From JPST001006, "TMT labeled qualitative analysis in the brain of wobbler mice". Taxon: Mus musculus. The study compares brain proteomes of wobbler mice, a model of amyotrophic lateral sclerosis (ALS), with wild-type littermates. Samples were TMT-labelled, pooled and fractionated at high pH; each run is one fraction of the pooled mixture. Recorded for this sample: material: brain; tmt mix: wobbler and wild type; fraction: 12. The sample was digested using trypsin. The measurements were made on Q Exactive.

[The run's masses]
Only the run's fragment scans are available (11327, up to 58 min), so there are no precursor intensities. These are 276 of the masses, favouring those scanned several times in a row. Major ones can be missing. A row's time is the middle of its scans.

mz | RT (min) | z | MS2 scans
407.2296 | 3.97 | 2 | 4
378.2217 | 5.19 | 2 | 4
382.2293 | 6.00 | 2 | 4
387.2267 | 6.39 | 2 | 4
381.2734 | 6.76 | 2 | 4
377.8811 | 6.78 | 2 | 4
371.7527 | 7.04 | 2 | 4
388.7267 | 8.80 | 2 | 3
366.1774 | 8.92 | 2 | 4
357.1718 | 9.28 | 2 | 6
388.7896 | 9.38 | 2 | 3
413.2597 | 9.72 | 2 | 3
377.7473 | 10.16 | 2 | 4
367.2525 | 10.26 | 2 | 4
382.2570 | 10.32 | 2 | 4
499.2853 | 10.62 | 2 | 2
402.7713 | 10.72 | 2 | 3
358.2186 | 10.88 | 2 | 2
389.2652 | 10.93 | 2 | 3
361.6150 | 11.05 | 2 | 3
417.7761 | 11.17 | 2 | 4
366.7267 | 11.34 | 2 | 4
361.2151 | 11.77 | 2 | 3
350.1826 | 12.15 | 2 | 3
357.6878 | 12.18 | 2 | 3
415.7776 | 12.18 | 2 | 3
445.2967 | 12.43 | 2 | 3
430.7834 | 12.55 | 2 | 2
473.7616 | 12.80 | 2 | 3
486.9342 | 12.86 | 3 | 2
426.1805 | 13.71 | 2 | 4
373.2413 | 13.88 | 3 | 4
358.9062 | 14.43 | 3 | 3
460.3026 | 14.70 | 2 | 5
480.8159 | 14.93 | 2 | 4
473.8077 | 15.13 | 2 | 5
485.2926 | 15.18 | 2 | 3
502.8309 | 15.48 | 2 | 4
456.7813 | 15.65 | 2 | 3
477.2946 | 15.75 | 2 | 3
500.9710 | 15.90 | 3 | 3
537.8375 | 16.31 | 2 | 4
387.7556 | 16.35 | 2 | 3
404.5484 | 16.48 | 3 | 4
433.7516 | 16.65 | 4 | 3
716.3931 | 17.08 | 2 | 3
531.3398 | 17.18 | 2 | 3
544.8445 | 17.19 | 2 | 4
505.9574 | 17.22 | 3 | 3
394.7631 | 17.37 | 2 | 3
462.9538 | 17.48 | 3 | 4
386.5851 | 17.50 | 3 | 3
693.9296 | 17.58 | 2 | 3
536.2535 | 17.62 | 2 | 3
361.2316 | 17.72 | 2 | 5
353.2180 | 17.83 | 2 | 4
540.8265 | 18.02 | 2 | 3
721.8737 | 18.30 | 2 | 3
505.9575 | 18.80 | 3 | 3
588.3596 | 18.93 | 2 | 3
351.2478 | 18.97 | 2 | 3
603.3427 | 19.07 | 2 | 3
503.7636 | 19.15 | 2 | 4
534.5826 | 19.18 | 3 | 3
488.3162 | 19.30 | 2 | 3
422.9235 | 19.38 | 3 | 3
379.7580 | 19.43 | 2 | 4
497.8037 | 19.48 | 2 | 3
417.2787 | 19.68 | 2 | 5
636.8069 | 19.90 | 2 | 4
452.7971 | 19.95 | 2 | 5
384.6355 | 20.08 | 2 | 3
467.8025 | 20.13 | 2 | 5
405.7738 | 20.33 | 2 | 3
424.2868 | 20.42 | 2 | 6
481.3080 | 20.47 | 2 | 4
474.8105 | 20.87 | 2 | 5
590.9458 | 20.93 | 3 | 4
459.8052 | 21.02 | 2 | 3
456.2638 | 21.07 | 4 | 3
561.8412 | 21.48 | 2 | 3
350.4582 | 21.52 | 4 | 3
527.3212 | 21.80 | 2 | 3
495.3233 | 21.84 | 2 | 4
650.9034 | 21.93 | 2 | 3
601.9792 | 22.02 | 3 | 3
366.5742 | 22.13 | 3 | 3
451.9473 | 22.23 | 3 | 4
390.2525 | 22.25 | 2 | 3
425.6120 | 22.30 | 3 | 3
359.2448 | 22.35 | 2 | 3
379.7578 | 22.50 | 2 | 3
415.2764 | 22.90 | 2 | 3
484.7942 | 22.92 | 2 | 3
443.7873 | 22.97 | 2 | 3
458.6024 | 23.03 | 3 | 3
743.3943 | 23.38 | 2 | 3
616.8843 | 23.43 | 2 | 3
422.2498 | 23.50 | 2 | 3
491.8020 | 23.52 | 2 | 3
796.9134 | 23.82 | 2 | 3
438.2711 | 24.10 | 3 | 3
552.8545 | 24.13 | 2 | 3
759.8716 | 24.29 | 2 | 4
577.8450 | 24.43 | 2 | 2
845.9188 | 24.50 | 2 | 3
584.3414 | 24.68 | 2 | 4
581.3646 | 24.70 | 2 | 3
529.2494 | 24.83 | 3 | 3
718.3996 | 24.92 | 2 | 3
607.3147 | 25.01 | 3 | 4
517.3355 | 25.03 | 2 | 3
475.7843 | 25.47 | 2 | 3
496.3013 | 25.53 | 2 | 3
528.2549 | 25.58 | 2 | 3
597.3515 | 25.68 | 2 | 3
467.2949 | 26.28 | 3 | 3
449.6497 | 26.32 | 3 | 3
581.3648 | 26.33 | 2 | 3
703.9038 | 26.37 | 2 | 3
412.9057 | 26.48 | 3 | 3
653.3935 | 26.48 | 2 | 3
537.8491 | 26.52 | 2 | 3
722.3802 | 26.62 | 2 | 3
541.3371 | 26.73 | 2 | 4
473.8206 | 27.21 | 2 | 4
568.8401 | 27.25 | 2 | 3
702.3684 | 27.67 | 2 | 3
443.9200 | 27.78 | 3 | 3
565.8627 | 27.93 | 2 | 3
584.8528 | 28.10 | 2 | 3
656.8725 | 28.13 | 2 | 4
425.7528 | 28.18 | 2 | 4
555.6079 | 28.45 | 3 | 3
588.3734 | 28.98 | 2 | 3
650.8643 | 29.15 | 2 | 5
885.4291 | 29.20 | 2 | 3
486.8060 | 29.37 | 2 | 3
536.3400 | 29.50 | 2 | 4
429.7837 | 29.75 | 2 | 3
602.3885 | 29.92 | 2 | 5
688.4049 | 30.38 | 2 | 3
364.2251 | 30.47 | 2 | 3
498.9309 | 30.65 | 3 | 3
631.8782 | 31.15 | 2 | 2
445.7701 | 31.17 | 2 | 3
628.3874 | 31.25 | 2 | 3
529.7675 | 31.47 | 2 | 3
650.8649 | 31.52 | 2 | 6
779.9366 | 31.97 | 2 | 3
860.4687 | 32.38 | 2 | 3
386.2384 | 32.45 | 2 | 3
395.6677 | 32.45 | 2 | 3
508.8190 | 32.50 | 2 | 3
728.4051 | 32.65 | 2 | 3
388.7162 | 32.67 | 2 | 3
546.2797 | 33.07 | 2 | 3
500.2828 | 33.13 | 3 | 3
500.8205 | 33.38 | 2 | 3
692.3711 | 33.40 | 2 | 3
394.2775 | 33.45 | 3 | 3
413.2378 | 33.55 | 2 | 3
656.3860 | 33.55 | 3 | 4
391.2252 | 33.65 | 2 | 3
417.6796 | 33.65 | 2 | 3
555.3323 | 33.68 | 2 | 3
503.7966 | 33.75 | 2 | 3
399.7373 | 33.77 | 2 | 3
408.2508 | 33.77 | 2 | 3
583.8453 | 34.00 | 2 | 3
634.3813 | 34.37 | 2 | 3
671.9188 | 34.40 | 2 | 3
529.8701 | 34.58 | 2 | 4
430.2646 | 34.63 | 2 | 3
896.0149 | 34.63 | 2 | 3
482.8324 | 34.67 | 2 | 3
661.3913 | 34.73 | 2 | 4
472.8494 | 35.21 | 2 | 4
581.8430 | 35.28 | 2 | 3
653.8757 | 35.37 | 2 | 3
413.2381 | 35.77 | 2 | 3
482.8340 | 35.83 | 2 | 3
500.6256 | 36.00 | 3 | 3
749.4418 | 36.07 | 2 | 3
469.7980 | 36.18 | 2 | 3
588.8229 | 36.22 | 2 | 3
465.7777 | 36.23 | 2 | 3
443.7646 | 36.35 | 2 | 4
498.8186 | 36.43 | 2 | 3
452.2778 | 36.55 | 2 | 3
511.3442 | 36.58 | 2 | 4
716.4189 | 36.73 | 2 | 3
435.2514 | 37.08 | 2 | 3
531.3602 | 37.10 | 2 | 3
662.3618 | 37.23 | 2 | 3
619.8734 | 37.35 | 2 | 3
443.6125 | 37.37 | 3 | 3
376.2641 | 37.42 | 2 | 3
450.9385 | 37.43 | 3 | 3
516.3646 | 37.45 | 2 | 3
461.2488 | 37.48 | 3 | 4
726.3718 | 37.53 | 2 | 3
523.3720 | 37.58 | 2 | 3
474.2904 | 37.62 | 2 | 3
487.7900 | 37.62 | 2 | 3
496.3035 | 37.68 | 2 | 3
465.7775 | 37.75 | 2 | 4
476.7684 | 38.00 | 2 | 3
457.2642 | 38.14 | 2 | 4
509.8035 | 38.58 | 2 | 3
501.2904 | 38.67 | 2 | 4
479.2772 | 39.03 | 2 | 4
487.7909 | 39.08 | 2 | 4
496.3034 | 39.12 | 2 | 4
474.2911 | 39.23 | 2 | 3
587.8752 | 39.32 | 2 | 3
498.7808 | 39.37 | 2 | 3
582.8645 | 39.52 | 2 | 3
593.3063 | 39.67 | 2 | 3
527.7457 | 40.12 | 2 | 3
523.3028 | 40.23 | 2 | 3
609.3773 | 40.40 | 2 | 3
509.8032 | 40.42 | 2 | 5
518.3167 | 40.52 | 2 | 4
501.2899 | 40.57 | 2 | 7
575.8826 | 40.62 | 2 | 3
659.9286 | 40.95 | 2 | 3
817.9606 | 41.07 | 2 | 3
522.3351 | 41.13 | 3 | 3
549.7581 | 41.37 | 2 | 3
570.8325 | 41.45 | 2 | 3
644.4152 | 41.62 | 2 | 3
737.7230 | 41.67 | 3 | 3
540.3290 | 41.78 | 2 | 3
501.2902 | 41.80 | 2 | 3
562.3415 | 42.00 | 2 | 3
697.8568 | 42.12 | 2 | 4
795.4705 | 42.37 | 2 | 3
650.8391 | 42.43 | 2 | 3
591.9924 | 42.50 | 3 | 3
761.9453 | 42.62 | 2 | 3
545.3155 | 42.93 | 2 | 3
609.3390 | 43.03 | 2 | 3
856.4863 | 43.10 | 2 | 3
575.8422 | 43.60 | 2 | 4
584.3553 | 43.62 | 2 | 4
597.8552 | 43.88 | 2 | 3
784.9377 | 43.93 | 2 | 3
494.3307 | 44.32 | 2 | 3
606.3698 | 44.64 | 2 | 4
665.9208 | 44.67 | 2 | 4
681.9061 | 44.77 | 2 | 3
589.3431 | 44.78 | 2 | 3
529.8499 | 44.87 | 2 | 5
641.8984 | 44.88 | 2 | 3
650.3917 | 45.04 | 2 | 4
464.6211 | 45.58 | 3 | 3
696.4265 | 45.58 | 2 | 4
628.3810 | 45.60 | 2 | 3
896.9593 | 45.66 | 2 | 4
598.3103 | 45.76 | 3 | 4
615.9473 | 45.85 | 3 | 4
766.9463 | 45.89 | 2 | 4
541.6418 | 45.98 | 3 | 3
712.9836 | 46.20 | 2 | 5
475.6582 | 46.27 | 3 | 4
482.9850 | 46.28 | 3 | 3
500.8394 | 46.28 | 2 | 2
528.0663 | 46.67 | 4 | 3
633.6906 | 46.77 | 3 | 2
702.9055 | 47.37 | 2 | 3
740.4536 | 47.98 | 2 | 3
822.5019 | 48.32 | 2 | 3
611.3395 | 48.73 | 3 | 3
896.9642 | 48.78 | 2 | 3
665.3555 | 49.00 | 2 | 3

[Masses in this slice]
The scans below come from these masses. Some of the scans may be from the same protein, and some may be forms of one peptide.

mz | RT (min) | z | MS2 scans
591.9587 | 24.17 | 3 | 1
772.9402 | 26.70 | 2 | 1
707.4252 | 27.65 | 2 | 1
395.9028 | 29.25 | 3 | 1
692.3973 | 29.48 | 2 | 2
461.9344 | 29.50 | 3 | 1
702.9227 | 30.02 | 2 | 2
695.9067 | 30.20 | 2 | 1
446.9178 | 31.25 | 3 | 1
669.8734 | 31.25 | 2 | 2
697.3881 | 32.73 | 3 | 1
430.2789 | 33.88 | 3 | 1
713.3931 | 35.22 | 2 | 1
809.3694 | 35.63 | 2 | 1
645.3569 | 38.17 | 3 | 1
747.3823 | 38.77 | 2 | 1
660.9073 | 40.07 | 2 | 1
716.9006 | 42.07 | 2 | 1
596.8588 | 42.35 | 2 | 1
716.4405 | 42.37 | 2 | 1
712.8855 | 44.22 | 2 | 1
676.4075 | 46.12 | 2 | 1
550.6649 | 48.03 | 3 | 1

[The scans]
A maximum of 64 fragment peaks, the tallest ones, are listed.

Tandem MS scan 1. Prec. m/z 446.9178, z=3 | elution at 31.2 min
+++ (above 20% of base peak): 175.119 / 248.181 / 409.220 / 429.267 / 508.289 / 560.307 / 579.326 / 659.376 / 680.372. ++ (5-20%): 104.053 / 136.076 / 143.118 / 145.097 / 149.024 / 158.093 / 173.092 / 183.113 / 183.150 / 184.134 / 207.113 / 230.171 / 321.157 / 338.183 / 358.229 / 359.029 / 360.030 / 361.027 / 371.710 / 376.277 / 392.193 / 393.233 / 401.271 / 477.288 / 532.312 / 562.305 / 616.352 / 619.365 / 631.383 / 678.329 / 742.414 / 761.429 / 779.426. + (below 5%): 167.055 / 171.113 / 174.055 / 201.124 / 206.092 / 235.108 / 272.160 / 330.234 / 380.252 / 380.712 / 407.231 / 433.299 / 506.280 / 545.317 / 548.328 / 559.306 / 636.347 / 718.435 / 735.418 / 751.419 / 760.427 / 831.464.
Matches:
* (+229.16)-GAAMVTAVAYR	confident, 99%
Assignments: 104.053: imm M, 136.076: imm Y, 143.118: int(AV-CO), 145.097: int(TA-CO), 158.093: y1-NH3, 171.113: int(AV), 173.092: int(TA), 175.119: y1, 183.113: int(VT-H2O), 201.124: int(VT), 207.113: int(AY-CO), 230.171: whole tag, 235.108: int(AY), 272.160: int(VTA), 321.157: y2-NH3, 330.234: a2, 338.183: y2, 358.229: b2, 392.193: y3-NH3, 401.271: a3, 409.220: y3, 429.267: b3, 508.289: y4, 532.312: a4, 560.307: b4, 562.305: y5-NH3, 579.326: y5, 631.383: a5, 659.376: b5, 680.372: y6, 742.414: b6-H2O, 760.427: b6, 761.429: y7-H2O, 831.464: b7

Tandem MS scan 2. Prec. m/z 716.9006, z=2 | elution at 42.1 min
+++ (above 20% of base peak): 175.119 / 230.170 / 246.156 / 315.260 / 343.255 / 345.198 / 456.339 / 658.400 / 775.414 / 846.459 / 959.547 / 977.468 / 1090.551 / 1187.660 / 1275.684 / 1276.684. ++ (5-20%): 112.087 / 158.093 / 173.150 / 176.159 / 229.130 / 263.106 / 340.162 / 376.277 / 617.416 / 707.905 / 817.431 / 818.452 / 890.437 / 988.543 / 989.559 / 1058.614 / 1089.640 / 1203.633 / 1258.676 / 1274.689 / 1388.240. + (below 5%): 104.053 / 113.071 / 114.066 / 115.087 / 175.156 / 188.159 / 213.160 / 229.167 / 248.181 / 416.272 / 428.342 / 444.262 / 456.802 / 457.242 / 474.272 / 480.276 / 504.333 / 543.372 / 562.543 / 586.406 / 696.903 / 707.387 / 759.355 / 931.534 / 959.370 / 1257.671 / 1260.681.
Matches:
* (+229.16)-LLSDGMLVEAR	confident, 99%
Assignments: 104.053: imm M, 112.087: imm R-NH3, 158.093: y1-NH3, 175.119: y1, 213.160: int(LV), 229.130: y2-NH3, 230.170: whole tag, 246.156: y2, 315.260: a1, 343.255: b1, 428.342: a2, 456.339: b2, 457.242: y4-NH3, 474.272: y4, 543.372: b3, 658.400: b4, 707.905: parent-H2O++, 775.414: y7, 846.459: b6, 890.437: y8, 959.547: b7, 977.468: y9, 1058.614: b8, 1090.551: y10, 1187.660: b9, 1258.676: b10

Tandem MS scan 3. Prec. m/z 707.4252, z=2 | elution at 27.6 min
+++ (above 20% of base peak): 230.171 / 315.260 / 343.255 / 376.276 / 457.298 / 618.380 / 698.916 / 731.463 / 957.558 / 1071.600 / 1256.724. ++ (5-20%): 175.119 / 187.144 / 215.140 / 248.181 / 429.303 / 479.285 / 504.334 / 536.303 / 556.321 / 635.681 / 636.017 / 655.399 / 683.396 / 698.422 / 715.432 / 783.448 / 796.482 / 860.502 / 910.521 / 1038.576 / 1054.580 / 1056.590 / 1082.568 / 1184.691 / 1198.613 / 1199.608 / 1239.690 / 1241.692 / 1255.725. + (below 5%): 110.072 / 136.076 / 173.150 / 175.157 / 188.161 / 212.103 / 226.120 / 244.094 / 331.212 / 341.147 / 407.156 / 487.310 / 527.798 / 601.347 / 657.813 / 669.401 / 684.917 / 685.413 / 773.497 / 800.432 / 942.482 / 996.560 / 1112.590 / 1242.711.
Matches:
* (+229.16)-INPELNQK(+229.16)	confident, 99%
Assignments: 212.103: int(NP), 230.171: whole tag, 315.260: a1, 341.147: int(NPE), 343.255: b1, 376.276: y1, 429.303: a2, 457.298: b2, 479.285: y6++, 487.310: y2-NH3, 504.334: y2, 527.798: y7-NH3++, 536.303: y7++, 601.347: y3-NH3, 618.380: y3, 655.399: a4, 683.396: b4, 698.422: parent-H2O++, 698.916: parent-NH3++, 731.463: y4, 796.482: b5, 860.502: y5, 910.521: b6, 957.558: y6, 1038.576: b7, 1054.580: y7-NH3, 1071.600: y7

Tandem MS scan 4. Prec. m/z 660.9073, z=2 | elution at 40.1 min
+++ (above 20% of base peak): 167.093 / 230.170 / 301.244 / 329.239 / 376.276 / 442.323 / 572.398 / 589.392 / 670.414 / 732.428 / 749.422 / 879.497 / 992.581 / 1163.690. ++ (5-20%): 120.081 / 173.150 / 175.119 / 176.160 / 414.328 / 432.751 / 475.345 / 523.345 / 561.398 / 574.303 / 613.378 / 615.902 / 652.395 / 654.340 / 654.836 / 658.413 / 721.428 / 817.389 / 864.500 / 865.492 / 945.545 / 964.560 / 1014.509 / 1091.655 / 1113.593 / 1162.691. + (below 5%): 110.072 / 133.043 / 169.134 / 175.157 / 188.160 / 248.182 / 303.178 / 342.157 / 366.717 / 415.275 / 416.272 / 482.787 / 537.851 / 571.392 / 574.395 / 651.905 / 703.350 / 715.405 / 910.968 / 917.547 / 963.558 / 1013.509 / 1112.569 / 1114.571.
Matches:
* (+229.16)-VLFC(+57.02)PVK(+229.16)	confident, 99%
Assignments: 120.081: imm F, 133.043: imm C(cam), 230.170: whole tag, 301.244: a1, 329.239: b1, 366.717: y4++, 376.276: y1, 414.328: a2, 442.323: b2, 475.345: y2, 561.398: a3, 572.398: y3, 589.392: b3, 651.905: parent-H2O++, 652.395: parent-NH3++, 715.405: y4-NH3, 721.428: a4, 732.428: y4, 749.422: b4, 879.497: y5, 917.547: a6, 945.545: b6, 992.581: y6

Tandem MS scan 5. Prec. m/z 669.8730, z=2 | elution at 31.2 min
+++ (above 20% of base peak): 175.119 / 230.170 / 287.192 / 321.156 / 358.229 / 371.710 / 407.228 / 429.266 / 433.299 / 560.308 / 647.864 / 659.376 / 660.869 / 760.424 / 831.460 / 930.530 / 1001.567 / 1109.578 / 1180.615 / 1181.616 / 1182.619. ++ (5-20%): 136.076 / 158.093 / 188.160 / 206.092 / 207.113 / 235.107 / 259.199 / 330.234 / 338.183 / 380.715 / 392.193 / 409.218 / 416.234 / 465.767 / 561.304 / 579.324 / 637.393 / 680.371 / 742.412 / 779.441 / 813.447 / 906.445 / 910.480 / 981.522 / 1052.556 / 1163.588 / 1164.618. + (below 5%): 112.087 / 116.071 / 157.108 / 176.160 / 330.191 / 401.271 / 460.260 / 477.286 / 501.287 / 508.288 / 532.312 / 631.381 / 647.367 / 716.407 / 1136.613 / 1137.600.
Same neutral mass as scan 1, in a different charge state and at about the same time. Shared peaks include that scan's b6, b7, y1, y2, y3, y4, y5 and y6.
Matches:
* (+229.16)-GAAMVTAVAYR	confident, 99%
Assignments: 112.087: imm R-NH3, 136.076: imm Y, 157.108: y1-H2O, 158.093: y1-NH3, 175.119: y1, 207.113: int(AY-CO), 230.170: whole tag, 235.107: int(AY), 259.199: a1, 287.192: b1, 321.156: y2-NH3, 330.234: a2, 338.183: y2, 358.229: b2, 392.193: y3-NH3, 401.271: a3, 409.218: y3, 429.266: b3, 508.288: y4, 532.312: a4, 560.308: b4, 579.324: y5, 631.381: a5, 659.376: b5, 660.869: parent-H2O++, 680.371: y6, 742.412: b6-H2O, 760.424: b6, 779.441: y7, 813.447: b7-H2O, 831.460: b7, 910.480: y8, 930.530: b8, 981.522: y9, 1001.567: b9, 1052.556: y10

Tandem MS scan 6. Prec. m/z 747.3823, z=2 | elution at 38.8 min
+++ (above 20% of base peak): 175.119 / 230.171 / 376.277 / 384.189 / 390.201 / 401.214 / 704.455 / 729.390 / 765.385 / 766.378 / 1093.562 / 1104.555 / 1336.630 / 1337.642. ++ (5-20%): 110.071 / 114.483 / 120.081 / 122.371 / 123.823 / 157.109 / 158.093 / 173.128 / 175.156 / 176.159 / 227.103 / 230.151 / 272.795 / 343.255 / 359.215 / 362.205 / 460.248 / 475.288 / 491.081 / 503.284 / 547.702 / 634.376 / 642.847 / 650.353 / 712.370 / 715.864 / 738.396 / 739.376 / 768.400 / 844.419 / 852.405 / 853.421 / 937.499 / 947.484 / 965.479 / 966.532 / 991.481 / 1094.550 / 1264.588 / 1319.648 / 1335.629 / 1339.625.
Matches:
* (+229.16)-C(+57.02)LFDSLQPER	confident, 99%
Assignments: 120.081: imm F, 157.109: y1-H2O, 158.093: y1-NH3, 175.119: y1, 227.103: int(PE), 230.171: whole tag, 362.205: a1, 384.189: y3-NH3, 390.201: b1, 401.214: y3, 475.288: a2, 503.284: b2, 650.353: b3, 712.370: y6-NH3, 729.390: y6, 765.385: b4, 844.419: y7, 852.405: b5, 937.499: a6, 947.484: b6-H2O, 965.479: b6, 991.481: y8, 1093.562: b7, 1104.555: y9, 1319.648: b9

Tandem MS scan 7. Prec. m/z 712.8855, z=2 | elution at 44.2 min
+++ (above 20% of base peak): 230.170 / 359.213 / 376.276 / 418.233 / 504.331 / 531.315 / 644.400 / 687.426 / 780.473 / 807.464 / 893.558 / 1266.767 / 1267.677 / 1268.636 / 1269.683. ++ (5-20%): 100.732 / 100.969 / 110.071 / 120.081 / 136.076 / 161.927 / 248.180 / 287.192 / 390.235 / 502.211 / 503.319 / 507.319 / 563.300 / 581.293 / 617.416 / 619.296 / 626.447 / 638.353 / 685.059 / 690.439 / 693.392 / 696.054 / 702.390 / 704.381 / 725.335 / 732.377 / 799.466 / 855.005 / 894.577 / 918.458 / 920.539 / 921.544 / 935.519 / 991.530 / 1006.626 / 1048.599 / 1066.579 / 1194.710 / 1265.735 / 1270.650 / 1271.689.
Matches:
* (+229.16)-EMELWMK(+229.16)	confident, 99%
Assignments: 230.170: whole tag, 359.213: b1, 376.276: y1, 507.319: y2, 619.296: b3, 693.392: y3, 704.381: parent-NH3++, 732.377: b4, 918.458: b5, 935.519: y5
Likely interfering peptide: (+229.16)-GMILYLQK(+229.16)/2 at m/z 712.44, with 418.233: b2, 504.331: y2, 531.315: b3, 617.416: y3, 644.400: b4, 807.464: b5, 1048.599: b7

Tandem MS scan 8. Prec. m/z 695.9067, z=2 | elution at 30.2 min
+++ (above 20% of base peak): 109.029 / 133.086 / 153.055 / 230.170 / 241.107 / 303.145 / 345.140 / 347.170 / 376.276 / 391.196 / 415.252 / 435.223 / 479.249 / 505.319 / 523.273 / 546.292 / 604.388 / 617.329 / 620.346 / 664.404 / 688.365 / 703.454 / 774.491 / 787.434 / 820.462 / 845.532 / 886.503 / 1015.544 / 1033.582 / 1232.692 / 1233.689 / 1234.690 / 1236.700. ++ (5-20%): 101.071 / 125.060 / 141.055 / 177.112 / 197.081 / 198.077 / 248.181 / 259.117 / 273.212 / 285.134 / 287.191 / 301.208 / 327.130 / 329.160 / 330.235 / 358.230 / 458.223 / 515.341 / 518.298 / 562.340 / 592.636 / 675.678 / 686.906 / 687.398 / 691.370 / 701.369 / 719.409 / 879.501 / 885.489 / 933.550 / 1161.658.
Matches:
* (+229.16)-GAGMAAVVEK(+229.16)	confident, 99%
Assignments: 230.170: whole tag, 287.191: b1, 330.235: a2, 358.230: b2, 376.276: y1, 415.252: b3, 505.319: y2, 518.298: a4, 546.292: b4, 604.388: y3, 617.329: b5, 686.906: parent-H2O++, 687.398: parent-NH3++, 688.365: b6, 703.454: y4, 774.491: y5, 787.434: b7, 845.532: y6, 886.503: b8, 1015.544: b9

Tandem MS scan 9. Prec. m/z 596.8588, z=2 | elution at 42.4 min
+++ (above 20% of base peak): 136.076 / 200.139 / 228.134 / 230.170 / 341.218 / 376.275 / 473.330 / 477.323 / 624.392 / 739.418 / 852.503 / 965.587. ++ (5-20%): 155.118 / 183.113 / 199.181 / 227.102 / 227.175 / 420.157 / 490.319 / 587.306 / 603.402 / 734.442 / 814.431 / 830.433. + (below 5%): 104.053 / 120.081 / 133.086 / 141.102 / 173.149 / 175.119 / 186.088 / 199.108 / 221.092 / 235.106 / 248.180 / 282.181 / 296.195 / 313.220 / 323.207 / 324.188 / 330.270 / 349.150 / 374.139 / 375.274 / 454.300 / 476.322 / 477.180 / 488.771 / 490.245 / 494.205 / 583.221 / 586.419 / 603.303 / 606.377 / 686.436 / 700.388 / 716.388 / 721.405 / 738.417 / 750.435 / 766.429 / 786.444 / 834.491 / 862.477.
Matches:
* NILIDFTK(+229.16)	confident, 99%
Assignments: 120.081: imm F, 199.181: int(IL-CO), 200.139: a2, 227.175: int(IL), 228.134: b2, 230.170: whole tag, 313.220: a3, 323.207: b3-H2O, 324.188: b3-NH3, 341.218: b3, 376.275: y1, 454.300: b4, 477.323: y2, 606.377: y3-H2O, 624.392: y3, 721.405: y4-H2O, 739.418: y4, 834.491: y5-H2O, 852.503: y5, 965.587: y6

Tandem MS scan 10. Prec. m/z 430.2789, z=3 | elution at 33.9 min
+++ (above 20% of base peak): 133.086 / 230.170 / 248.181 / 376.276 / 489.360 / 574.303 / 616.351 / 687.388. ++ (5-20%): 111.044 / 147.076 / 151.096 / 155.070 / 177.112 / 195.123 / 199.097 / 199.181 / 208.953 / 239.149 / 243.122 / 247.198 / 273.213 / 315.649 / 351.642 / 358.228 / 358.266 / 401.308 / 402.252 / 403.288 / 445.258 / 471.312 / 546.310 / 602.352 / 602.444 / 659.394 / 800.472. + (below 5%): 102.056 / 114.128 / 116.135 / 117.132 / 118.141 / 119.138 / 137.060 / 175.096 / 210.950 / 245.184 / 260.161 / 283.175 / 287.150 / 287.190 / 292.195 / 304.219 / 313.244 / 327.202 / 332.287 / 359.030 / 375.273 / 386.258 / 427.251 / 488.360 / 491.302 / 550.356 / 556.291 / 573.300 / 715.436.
Matches:
* (+229.16)-GASEIILK(+229.16)	tentative, 60%
* (+229.16)-GASEILLK(+229.16)	doubtful, 35%
The I/L forms fit the peaks equally well.
Assignments, taking the likeliest candidate: 102.056: imm E, 230.170: whole tag, 245.184: y2++, 287.190: b1, 358.228: b2, 358.266: y4++, 376.276: y1, 427.251: b3-H2O, 445.258: b3, 489.360: y2, 546.310: a4, 556.291: b4-H2O, 574.303: b4, 602.444: y3, 659.394: a5, 687.388: b5, 800.472: b6

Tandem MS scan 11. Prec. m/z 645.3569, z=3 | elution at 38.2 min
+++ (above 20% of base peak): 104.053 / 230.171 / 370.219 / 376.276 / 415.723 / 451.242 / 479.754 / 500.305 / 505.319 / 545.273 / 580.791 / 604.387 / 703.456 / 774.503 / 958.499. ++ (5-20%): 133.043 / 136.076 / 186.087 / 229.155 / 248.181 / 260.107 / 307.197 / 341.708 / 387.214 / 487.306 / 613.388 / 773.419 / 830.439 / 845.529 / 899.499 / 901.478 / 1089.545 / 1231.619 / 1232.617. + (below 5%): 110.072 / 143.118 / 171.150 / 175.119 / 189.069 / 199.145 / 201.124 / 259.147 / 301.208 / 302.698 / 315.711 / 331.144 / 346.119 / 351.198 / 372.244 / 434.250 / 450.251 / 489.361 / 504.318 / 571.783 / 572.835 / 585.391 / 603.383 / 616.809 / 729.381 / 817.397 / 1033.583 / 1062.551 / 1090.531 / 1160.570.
Compared with scan 8, the neutral mass is about 543.25 Da heavier. Shared peaks include that scan's y1, y2, y3, y4 and y6. Shifted by that mass: that scan's b1 to 830.439 (b6 here), b2 to 901.478 (b7 here), b3 to 958.499 (b8 here), b4 to 1089.545 (b9 here), b5 to 1160.570 (b10 here).
Matches:
* (+229.16)-AAQLC(+57.02)GAGMAAVVEK(+229.16)	confident, 99%
Assignments: 104.053: imm M, 133.043: imm C(cam), 171.150: int(VV-CO), 186.087: int(GAG), 189.069: int(GM), 199.145: int(VV), 230.171: whole tag, 260.107: int(AGM), 301.208: b1, 302.698: y3++, 331.144: int(LC(+57.02)G), 346.119: int(C(+57.02)GAG), 372.244: b2, 376.276: y1, 487.306: y2-H2O, 500.305: b3, 505.319: y2, 585.391: a4, 604.387: y3, 613.388: b4, 703.456: y4, 773.419: b5, 830.439: b6, 845.529: y6, 901.478: b7, 958.499: b8, 1033.583: y8, 1089.545: b9, 1160.570: b10, 1231.619: b11, 1232.617: b11 iso1

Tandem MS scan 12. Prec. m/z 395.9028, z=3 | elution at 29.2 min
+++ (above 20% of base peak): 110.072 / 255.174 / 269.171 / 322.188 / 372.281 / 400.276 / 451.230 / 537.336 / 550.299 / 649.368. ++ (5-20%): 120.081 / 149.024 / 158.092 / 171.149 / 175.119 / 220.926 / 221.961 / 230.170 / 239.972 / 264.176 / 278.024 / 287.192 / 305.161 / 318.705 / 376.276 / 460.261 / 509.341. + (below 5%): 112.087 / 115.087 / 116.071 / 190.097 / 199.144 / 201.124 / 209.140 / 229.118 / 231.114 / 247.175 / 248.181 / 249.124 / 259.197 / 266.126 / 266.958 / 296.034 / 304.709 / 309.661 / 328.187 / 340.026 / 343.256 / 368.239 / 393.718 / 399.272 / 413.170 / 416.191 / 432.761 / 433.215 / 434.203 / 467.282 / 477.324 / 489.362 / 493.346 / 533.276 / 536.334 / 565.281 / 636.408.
Matches:
* (+229.16)-GLHVVEFR	confident, 99%
Assignments: 110.072: imm H, 112.087: imm R-NH3, 120.081: imm F, 158.092: y1-NH3, 171.149: int(VV-CO), 175.119: y1, 199.144: int(VV), 201.124: int(VE-CO), 229.118: int(VE), 230.170: whole tag, 259.197: a1, 269.171: b3++, 287.192: b1, 305.161: y2-NH3, 318.705: b4++, 322.188: y2, 328.187: int(VVE), 368.239: b5++, 372.281: a2, 393.718: y6++, 400.276: b2, 432.761: b6++, 434.203: y3-NH3, 451.230: y3, 509.341: a3, 533.276: y4-NH3, 537.336: b3, 550.299: y4, 636.408: b4, 649.368: y5

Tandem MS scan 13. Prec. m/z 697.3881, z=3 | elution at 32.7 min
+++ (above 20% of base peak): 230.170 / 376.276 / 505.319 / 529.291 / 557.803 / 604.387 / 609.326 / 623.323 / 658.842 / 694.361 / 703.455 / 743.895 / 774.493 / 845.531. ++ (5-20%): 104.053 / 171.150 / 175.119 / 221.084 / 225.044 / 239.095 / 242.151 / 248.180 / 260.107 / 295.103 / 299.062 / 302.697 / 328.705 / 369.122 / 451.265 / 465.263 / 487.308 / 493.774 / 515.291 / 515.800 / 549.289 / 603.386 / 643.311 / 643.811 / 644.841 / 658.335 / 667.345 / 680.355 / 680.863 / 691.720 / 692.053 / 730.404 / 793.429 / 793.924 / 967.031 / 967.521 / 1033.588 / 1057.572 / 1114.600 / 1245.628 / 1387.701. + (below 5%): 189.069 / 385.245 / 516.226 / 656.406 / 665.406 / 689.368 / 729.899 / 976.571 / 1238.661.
Relative to scan 11, this peptide measures about 156.09 Da heavier. The peaks in common include that scan's y1, y2, y3, y3++, y4, y6 and y8. Moved by the same mass: that scan's b3 to 656.406 (b4 here), b7 to 1057.572 (b8 here), b8 to 1114.600 (b9 here), b9 to 1245.628 (b10 here), b11 to 1387.701 (b12 here).
Matches:
* (+229.16)-RAAQLC(+57.02)GAGMAAVVEK(+229.16)	confident, 99%
Assignments: 104.053: imm M, 189.069: int(GM), 230.170: whole tag, 242.151: int(QL), 260.107: int(AGM), 302.697: y3++, 328.705: b4++, 376.276: y1, 385.245: b5++, 465.263: b6++, 487.308: y2-H2O, 493.774: b7++, 505.319: y2, 529.291: b8++, 549.289: b9-NH3++, 557.803: b9++, 604.387: y3, 623.323: b10++, 656.406: b4, 658.842: b11++, 691.720: parent-NH3+++, 692.053: parent-NH3+++ iso1, 694.361: b12++, 703.455: y4, 743.895: b13++, 774.493: y5, 793.429: b14++, 793.924: b14++ iso1, 845.531: y6, 976.571: y7, 1033.588: y8, 1057.572: b8, 1114.600: b9, 1245.628: b10, 1387.701: b12

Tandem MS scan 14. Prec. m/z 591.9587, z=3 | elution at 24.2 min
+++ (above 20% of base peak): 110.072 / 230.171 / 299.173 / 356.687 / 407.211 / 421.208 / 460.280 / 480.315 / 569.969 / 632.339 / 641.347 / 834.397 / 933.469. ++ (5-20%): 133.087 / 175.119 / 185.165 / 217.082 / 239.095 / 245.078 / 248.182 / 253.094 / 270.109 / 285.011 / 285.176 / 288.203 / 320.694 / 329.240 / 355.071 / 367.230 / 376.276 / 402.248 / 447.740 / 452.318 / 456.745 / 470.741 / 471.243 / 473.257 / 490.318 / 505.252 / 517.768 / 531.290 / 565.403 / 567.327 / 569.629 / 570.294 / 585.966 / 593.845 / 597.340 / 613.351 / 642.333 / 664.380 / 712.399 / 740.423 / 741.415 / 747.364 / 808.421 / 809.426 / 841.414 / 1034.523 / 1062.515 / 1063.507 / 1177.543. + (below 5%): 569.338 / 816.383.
Matches:
* (+229.16)-VMHDEVSDTENIR	confident, 99%
Assignments: 110.072: imm H, 175.119: y1, 217.082: int(DT), 230.171: whole tag, 245.078: int(DE), 253.094: int(HD), 288.203: y2, 299.173: b3++, 329.240: b1, 356.687: b4++, 402.248: y3, 421.208: b5++, 460.280: b2, 470.741: b6++, 505.252: b7-H2O++, 531.290: y4, 597.340: b3, 632.339: y5, 747.364: y6, 816.383: y7-H2O, 834.397: y7, 841.414: b5, 933.469: y8, 1062.515: y9, 1177.543: y10

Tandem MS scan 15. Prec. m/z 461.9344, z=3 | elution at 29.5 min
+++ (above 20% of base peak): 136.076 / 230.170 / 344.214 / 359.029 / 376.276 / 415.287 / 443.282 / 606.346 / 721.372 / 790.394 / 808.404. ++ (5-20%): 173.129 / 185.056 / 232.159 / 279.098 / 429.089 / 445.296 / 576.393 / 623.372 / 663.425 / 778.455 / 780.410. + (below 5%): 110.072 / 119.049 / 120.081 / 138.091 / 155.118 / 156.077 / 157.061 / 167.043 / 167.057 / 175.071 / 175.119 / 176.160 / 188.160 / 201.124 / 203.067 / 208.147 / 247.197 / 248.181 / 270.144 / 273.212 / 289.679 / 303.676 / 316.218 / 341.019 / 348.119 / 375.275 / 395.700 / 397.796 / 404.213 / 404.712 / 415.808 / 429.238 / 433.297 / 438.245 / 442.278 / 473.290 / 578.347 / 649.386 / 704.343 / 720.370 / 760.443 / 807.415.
Matches:
* (+229.16)-NVYDSISK(+229.16)	confident, 99%
Assignments: 136.076: imm Y, 173.129: int(SI-CO), 175.071: int(DS-CO), 185.056: int(DS-H2O), 201.124: int(SI), 203.067: int(DS), 230.170: whole tag, 232.159: y2++, 279.098: int(YD), 316.218: a1, 344.214: b1, 376.276: y1, 415.287: a2, 443.282: b2, 445.296: y2-H2O, 576.393: y3, 578.347: a3, 606.346: b3, 663.425: y4, 704.343: b4-NH3, 721.372: b4, 760.443: y5-H2O, 778.455: y5, 780.410: a5, 790.394: b5-H2O, 808.404: b5

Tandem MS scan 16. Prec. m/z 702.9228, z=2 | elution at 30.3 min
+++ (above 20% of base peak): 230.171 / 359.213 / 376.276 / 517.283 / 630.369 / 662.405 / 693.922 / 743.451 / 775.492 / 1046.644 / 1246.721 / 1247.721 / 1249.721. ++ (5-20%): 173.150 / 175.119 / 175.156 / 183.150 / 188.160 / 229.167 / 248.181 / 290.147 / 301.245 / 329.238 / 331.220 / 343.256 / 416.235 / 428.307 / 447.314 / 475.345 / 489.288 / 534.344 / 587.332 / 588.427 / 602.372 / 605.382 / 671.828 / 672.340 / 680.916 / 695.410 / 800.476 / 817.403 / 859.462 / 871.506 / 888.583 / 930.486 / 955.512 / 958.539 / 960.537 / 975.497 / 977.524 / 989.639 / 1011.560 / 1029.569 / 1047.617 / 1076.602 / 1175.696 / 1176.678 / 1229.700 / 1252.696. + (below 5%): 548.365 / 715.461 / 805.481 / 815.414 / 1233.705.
Matches:
* (+229.16)-EGTLLGASAK(+229.16)	confident, 99%
Assignments: 230.171: whole tag, 331.220: a1, 359.213: b1, 376.276: y1, 416.235: b2, 447.314: y2, 489.288: a3, 517.283: b3, 534.344: y3, 602.372: a4, 605.382: y4, 630.369: b4, 662.405: y5, 693.922: parent-H2O++, 715.461: a5, 743.451: b5, 775.492: y6, 800.476: b6, 871.506: b7, 888.583: y7, 958.539: b8, 1011.560: b9-H2O, 1029.569: b9, 1046.644: y9

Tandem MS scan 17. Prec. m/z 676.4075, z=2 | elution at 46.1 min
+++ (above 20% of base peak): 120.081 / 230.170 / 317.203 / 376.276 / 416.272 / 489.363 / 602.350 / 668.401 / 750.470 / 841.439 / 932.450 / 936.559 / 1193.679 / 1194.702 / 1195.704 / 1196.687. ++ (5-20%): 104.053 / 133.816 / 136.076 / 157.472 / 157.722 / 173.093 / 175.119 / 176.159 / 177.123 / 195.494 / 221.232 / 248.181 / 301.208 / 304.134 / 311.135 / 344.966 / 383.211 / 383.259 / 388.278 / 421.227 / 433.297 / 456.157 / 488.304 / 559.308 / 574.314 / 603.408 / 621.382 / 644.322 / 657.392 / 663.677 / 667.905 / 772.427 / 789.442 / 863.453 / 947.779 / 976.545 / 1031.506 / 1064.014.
Matches:
* (+229.16)-SVWFNLK(+229.16)	confident, 99%
Assignments: 120.081: imm F, 230.170: whole tag, 317.203: b1, 376.276: y1, 388.278: a2, 416.272: b2, 489.363: y2, 602.350: b3, 603.408: y3, 667.905: parent-NH3++, 668.401: parent-NH3++ iso1, 750.470: y4, 863.453: b5, 936.559: y5, 976.545: b6

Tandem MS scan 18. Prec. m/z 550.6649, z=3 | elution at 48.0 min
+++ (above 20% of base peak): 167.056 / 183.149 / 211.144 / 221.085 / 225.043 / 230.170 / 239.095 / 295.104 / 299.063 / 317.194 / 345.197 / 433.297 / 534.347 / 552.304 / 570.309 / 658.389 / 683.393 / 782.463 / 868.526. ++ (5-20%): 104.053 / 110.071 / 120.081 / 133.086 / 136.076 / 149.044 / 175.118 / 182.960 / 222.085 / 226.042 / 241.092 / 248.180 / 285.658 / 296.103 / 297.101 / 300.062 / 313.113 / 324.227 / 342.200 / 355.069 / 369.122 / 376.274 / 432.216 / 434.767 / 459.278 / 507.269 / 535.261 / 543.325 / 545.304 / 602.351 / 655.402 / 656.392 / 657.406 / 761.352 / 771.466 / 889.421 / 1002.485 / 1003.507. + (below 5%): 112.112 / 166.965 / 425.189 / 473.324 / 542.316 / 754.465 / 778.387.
Matches:
* (+229.16)-DPQLVPILIDAAR	confident, 99%
Assignments: 175.118: y1, 183.149: int(PI-CO), 211.144: int(PI), 230.170: whole tag, 317.194: y3, 324.227: int(PIL), 345.197: b1, 432.216: y4, 434.767: y8++, 542.316: a3, 545.304: y5, 552.304: b3-H2O, 570.309: b3, 655.402: a4, 658.389: y6, 683.393: b4, 754.465: a5, 771.466: y7, 782.463: b5, 868.526: y8

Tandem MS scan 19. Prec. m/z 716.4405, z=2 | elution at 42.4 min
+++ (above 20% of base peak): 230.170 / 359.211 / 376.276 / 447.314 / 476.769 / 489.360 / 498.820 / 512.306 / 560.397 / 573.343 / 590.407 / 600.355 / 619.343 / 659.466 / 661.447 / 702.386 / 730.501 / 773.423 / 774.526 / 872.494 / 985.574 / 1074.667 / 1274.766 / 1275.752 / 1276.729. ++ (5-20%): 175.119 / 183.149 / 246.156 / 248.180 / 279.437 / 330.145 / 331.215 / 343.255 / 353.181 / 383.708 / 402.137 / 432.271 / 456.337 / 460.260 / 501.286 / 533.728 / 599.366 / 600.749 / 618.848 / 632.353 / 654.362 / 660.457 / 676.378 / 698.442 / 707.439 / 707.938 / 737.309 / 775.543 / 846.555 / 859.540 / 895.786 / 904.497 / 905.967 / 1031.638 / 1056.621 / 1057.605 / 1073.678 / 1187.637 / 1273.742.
Matches:
* (+229.16)-ETLEAVLAK(+229.16)	confident, 99%
Assignments: 230.170: whole tag, 331.215: a1, 359.211: b1, 376.276: y1, 432.271: a2, 447.314: y2, 460.260: b2, 560.397: y3, 573.343: b3, 659.466: y4, 702.386: b4, 707.439: parent-H2O++, 707.938: parent-NH3++, 730.501: y5, 773.423: b5, 859.540: y6, 872.494: b6, 985.574: b7, 1056.621: b8, 1073.678: y8

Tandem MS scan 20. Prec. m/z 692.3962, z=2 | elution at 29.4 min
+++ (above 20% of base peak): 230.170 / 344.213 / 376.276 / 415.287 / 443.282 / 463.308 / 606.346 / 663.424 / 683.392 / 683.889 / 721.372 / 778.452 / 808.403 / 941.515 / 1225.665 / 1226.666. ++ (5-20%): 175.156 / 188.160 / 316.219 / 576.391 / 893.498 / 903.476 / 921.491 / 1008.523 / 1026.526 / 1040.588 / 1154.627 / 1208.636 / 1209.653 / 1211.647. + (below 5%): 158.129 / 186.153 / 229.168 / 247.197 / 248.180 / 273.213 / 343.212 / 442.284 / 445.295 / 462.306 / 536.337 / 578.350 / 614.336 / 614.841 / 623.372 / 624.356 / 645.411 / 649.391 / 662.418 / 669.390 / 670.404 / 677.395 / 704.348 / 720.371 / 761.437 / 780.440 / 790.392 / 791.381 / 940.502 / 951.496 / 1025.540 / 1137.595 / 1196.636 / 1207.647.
The same neutral mass as scan 15, at another charge and at about the same time. Shared peaks include that scan's b2, b3, b4, b5, y1, y3, y4 and y5.
Matches:
* (+229.16)-NVYDSISK(+229.16)	confident, 99%
Assignments: 230.170: whole tag, 316.219: a1, 344.213: b1, 376.276: y1, 415.287: a2, 443.282: b2, 445.295: y2-H2O, 463.308: y2, 576.391: y3, 578.350: a3, 606.346: b3, 645.411: y4-H2O, 663.424: y4, 683.392: parent-H2O++, 683.889: parent-NH3++, 704.348: b4-NH3, 721.372: b4, 778.452: y5, 790.392: b5-H2O, 791.381: b5-NH3, 808.403: b5, 893.498: a6, 903.476: b6-H2O, 921.491: b6, 941.515: y6, 1008.523: b7, 1040.588: y7

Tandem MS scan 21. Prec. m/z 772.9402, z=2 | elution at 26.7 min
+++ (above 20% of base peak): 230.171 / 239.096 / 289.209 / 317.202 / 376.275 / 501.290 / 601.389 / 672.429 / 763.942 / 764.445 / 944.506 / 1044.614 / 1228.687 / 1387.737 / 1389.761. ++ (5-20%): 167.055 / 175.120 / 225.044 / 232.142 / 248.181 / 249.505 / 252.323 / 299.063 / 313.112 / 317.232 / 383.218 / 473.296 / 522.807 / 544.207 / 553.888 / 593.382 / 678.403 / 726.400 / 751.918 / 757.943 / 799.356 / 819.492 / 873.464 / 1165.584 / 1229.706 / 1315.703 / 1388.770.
Matches:
* (+229.16)-SPSPQFAPQK(+229.16)	confident, 99%
Assignments: 230.171: whole tag, 289.209: a1, 317.202: b1, 376.275: y1, 473.296: a3, 501.290: b3, 522.807: y7++, 601.389: y3, 672.429: y4, 726.400: b5, 763.942: parent-H2O++, 764.445: parent-NH3++, 819.492: y5, 873.464: b6, 944.506: b7, 1044.614: y7, 1228.687: y9

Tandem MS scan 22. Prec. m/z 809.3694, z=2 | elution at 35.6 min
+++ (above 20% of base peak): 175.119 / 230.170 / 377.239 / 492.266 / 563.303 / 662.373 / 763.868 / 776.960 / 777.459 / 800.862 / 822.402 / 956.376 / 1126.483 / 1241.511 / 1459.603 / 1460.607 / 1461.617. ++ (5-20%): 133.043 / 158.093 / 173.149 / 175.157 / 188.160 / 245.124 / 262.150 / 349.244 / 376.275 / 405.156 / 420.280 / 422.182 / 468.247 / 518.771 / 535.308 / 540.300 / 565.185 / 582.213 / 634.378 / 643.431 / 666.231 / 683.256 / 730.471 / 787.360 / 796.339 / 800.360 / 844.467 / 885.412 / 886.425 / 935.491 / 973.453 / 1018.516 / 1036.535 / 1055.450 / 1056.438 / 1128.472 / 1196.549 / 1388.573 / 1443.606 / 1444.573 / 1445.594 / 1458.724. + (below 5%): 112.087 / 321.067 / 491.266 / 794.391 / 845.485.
Matches:
* (+229.16)-FDAVC(+57.02)LTC(+57.02)C(+57.02)SR	confident, 99%
Assignments: 112.087: imm R-NH3, 133.043: imm C(cam), 158.093: y1-NH3, 175.119: y1, 230.170: whole tag, 245.124: y2-NH3, 262.150: y2, 321.067: int(C(+57.02)C(+57.02)), 349.244: a1, 377.239: b1, 405.156: y3-NH3, 422.182: y3, 492.266: b2, 535.308: a3, 563.303: b3, 565.185: y4-NH3, 582.213: y4, 634.378: a4, 662.373: b4, 666.231: y5-NH3, 683.256: y5, 796.339: y6, 800.862: parent-NH3++, 822.402: b5, 935.491: b6, 956.376: y7, 1018.516: b7-H2O, 1036.535: b7, 1055.450: y8, 1126.483: y9, 1241.511: y10

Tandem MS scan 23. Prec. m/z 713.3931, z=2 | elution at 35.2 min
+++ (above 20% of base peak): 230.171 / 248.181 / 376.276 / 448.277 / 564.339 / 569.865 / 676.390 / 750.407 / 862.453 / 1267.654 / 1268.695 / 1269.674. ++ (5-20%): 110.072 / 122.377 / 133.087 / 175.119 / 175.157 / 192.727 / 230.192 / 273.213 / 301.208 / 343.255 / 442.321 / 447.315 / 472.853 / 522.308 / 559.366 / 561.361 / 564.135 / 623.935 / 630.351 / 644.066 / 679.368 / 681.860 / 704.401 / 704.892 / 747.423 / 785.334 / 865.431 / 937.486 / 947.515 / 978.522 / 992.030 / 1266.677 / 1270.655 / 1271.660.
Matches:
* (+229.16)-AFIDAN(+0.98)GMK(+229.16)	confident, 99%
Assignments: 230.171: whole tag, 273.213: a1, 301.208: b1, 376.276: y1, 448.277: b2, 561.361: b3, 564.339: y3, 676.390: b4, 679.368: y4, 747.423: b5, 750.407: y5, 862.453: b6, 865.431: y6, 978.522: y7

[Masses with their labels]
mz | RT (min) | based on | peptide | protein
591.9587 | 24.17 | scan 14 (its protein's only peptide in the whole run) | (+229.16)-VMHDEVSDTENIR | Rasgrf2 (rests on one peptide)
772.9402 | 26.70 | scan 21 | (+229.16)-SPSPQFAPQK(+229.16) | Shroom2
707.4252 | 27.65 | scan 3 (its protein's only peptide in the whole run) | (+229.16)-INPELNQK(+229.16) | Map2k6 (or a close relative) (rests on one peptide)
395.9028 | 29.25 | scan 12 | (+229.16)-GLHVVEFR | Mrps5
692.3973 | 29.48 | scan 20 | (+229.16)-NVYDSISK(+229.16) | Atp2b1 (or a close relative)
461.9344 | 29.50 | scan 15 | (+229.16)-NVYDSISK(+229.16) | Atp2b1 (or a close relative)
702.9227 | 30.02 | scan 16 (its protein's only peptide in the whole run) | (+229.16)-EGTLLGASAK(+229.16) | Igsf9b (rests on one peptide)
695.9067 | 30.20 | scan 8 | (+229.16)-GAGMAAVVEK(+229.16) | Hk1
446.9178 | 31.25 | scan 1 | (+229.16)-GAAMVTAVAYR | Hk1 (or a close relative)
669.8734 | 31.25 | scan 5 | (+229.16)-GAAMVTAVAYR | Hk1 (or a close relative)
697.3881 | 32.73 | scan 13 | (+229.16)-RAAQLC(+57.02)GAGMAAVVEK(+229.16) | Hk1
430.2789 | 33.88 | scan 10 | (+229.16)-GASEIILK(+229.16) (I or L uncertain) | Atp2b1
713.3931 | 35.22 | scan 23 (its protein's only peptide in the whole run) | (+229.16)-AFIDAN(+0.98)GMK(+229.16) | Agtpbp1 (rests on one peptide)
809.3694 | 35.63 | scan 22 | (+229.16)-FDAVC(+57.02)LTC(+57.02)C(+57.02)SR | Sae1
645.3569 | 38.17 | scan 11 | (+229.16)-AAQLC(+57.02)GAGMAAVVEK(+229.16) | Hk1
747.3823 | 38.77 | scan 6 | (+229.16)-C(+57.02)LFDSLQPER | Shroom2
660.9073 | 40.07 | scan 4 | (+229.16)-VLFC(+57.02)PVK(+229.16) | Sae1
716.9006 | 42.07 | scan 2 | (+229.16)-LLSDGMLVEAR | Hdac11
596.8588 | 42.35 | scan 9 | NILIDFTK(+229.16) | Hk1 (or a close relative)
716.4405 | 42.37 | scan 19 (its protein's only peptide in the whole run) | (+229.16)-ETLEAVLAK(+229.16) | Fcsk (rests on one peptide)
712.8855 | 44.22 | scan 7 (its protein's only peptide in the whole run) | (+229.16)-EMELWMK(+229.16) | Plekha5 (rests on one peptide)
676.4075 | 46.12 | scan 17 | (+229.16)-SVWFNLK(+229.16) | Mrps5
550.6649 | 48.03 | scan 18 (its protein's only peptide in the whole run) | (+229.16)-DPQLVPILIDAAR | Nsdhl (rests on one peptide)

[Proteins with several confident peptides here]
- Scans 1, 5, 8, 9, 11 and 13: 5 peptides of Hexokinase-1 (Hk1, P17710). These scans cover residues 508-518, 812-819 and 885-900 of its 974 residues. 2 of the peptides could also come from a close relative.
- Scans 4 and 22: 2 peptides of SUMO-activating enzyme subunit 1 (Sae1, Q9R1T2). These scans cover residues 130-140 and 215-221 of its 350 residues.
- Scans 6 and 21: 2 peptides of Protein Shroom2 (Shroom2, A2ALU4). These scans cover residues 1041-1050 and 1470-1479 of its 1481 residues.
- Scans 10, 15 and 20: 2 peptides of Plasma membrane calcium-transporting ATPase 1 (Atp2b1, G5E829). These scans cover residues 602-609 and 847-854 of its 1220 residues. 1 of the peptides could also come from a close relative.
- Scans 12 and 17: 2 peptides of Small ribosomal subunit protein uS5m (Mrps5, Q99N87). These scans cover residues 369-376 and 422-428 of its 432 residues.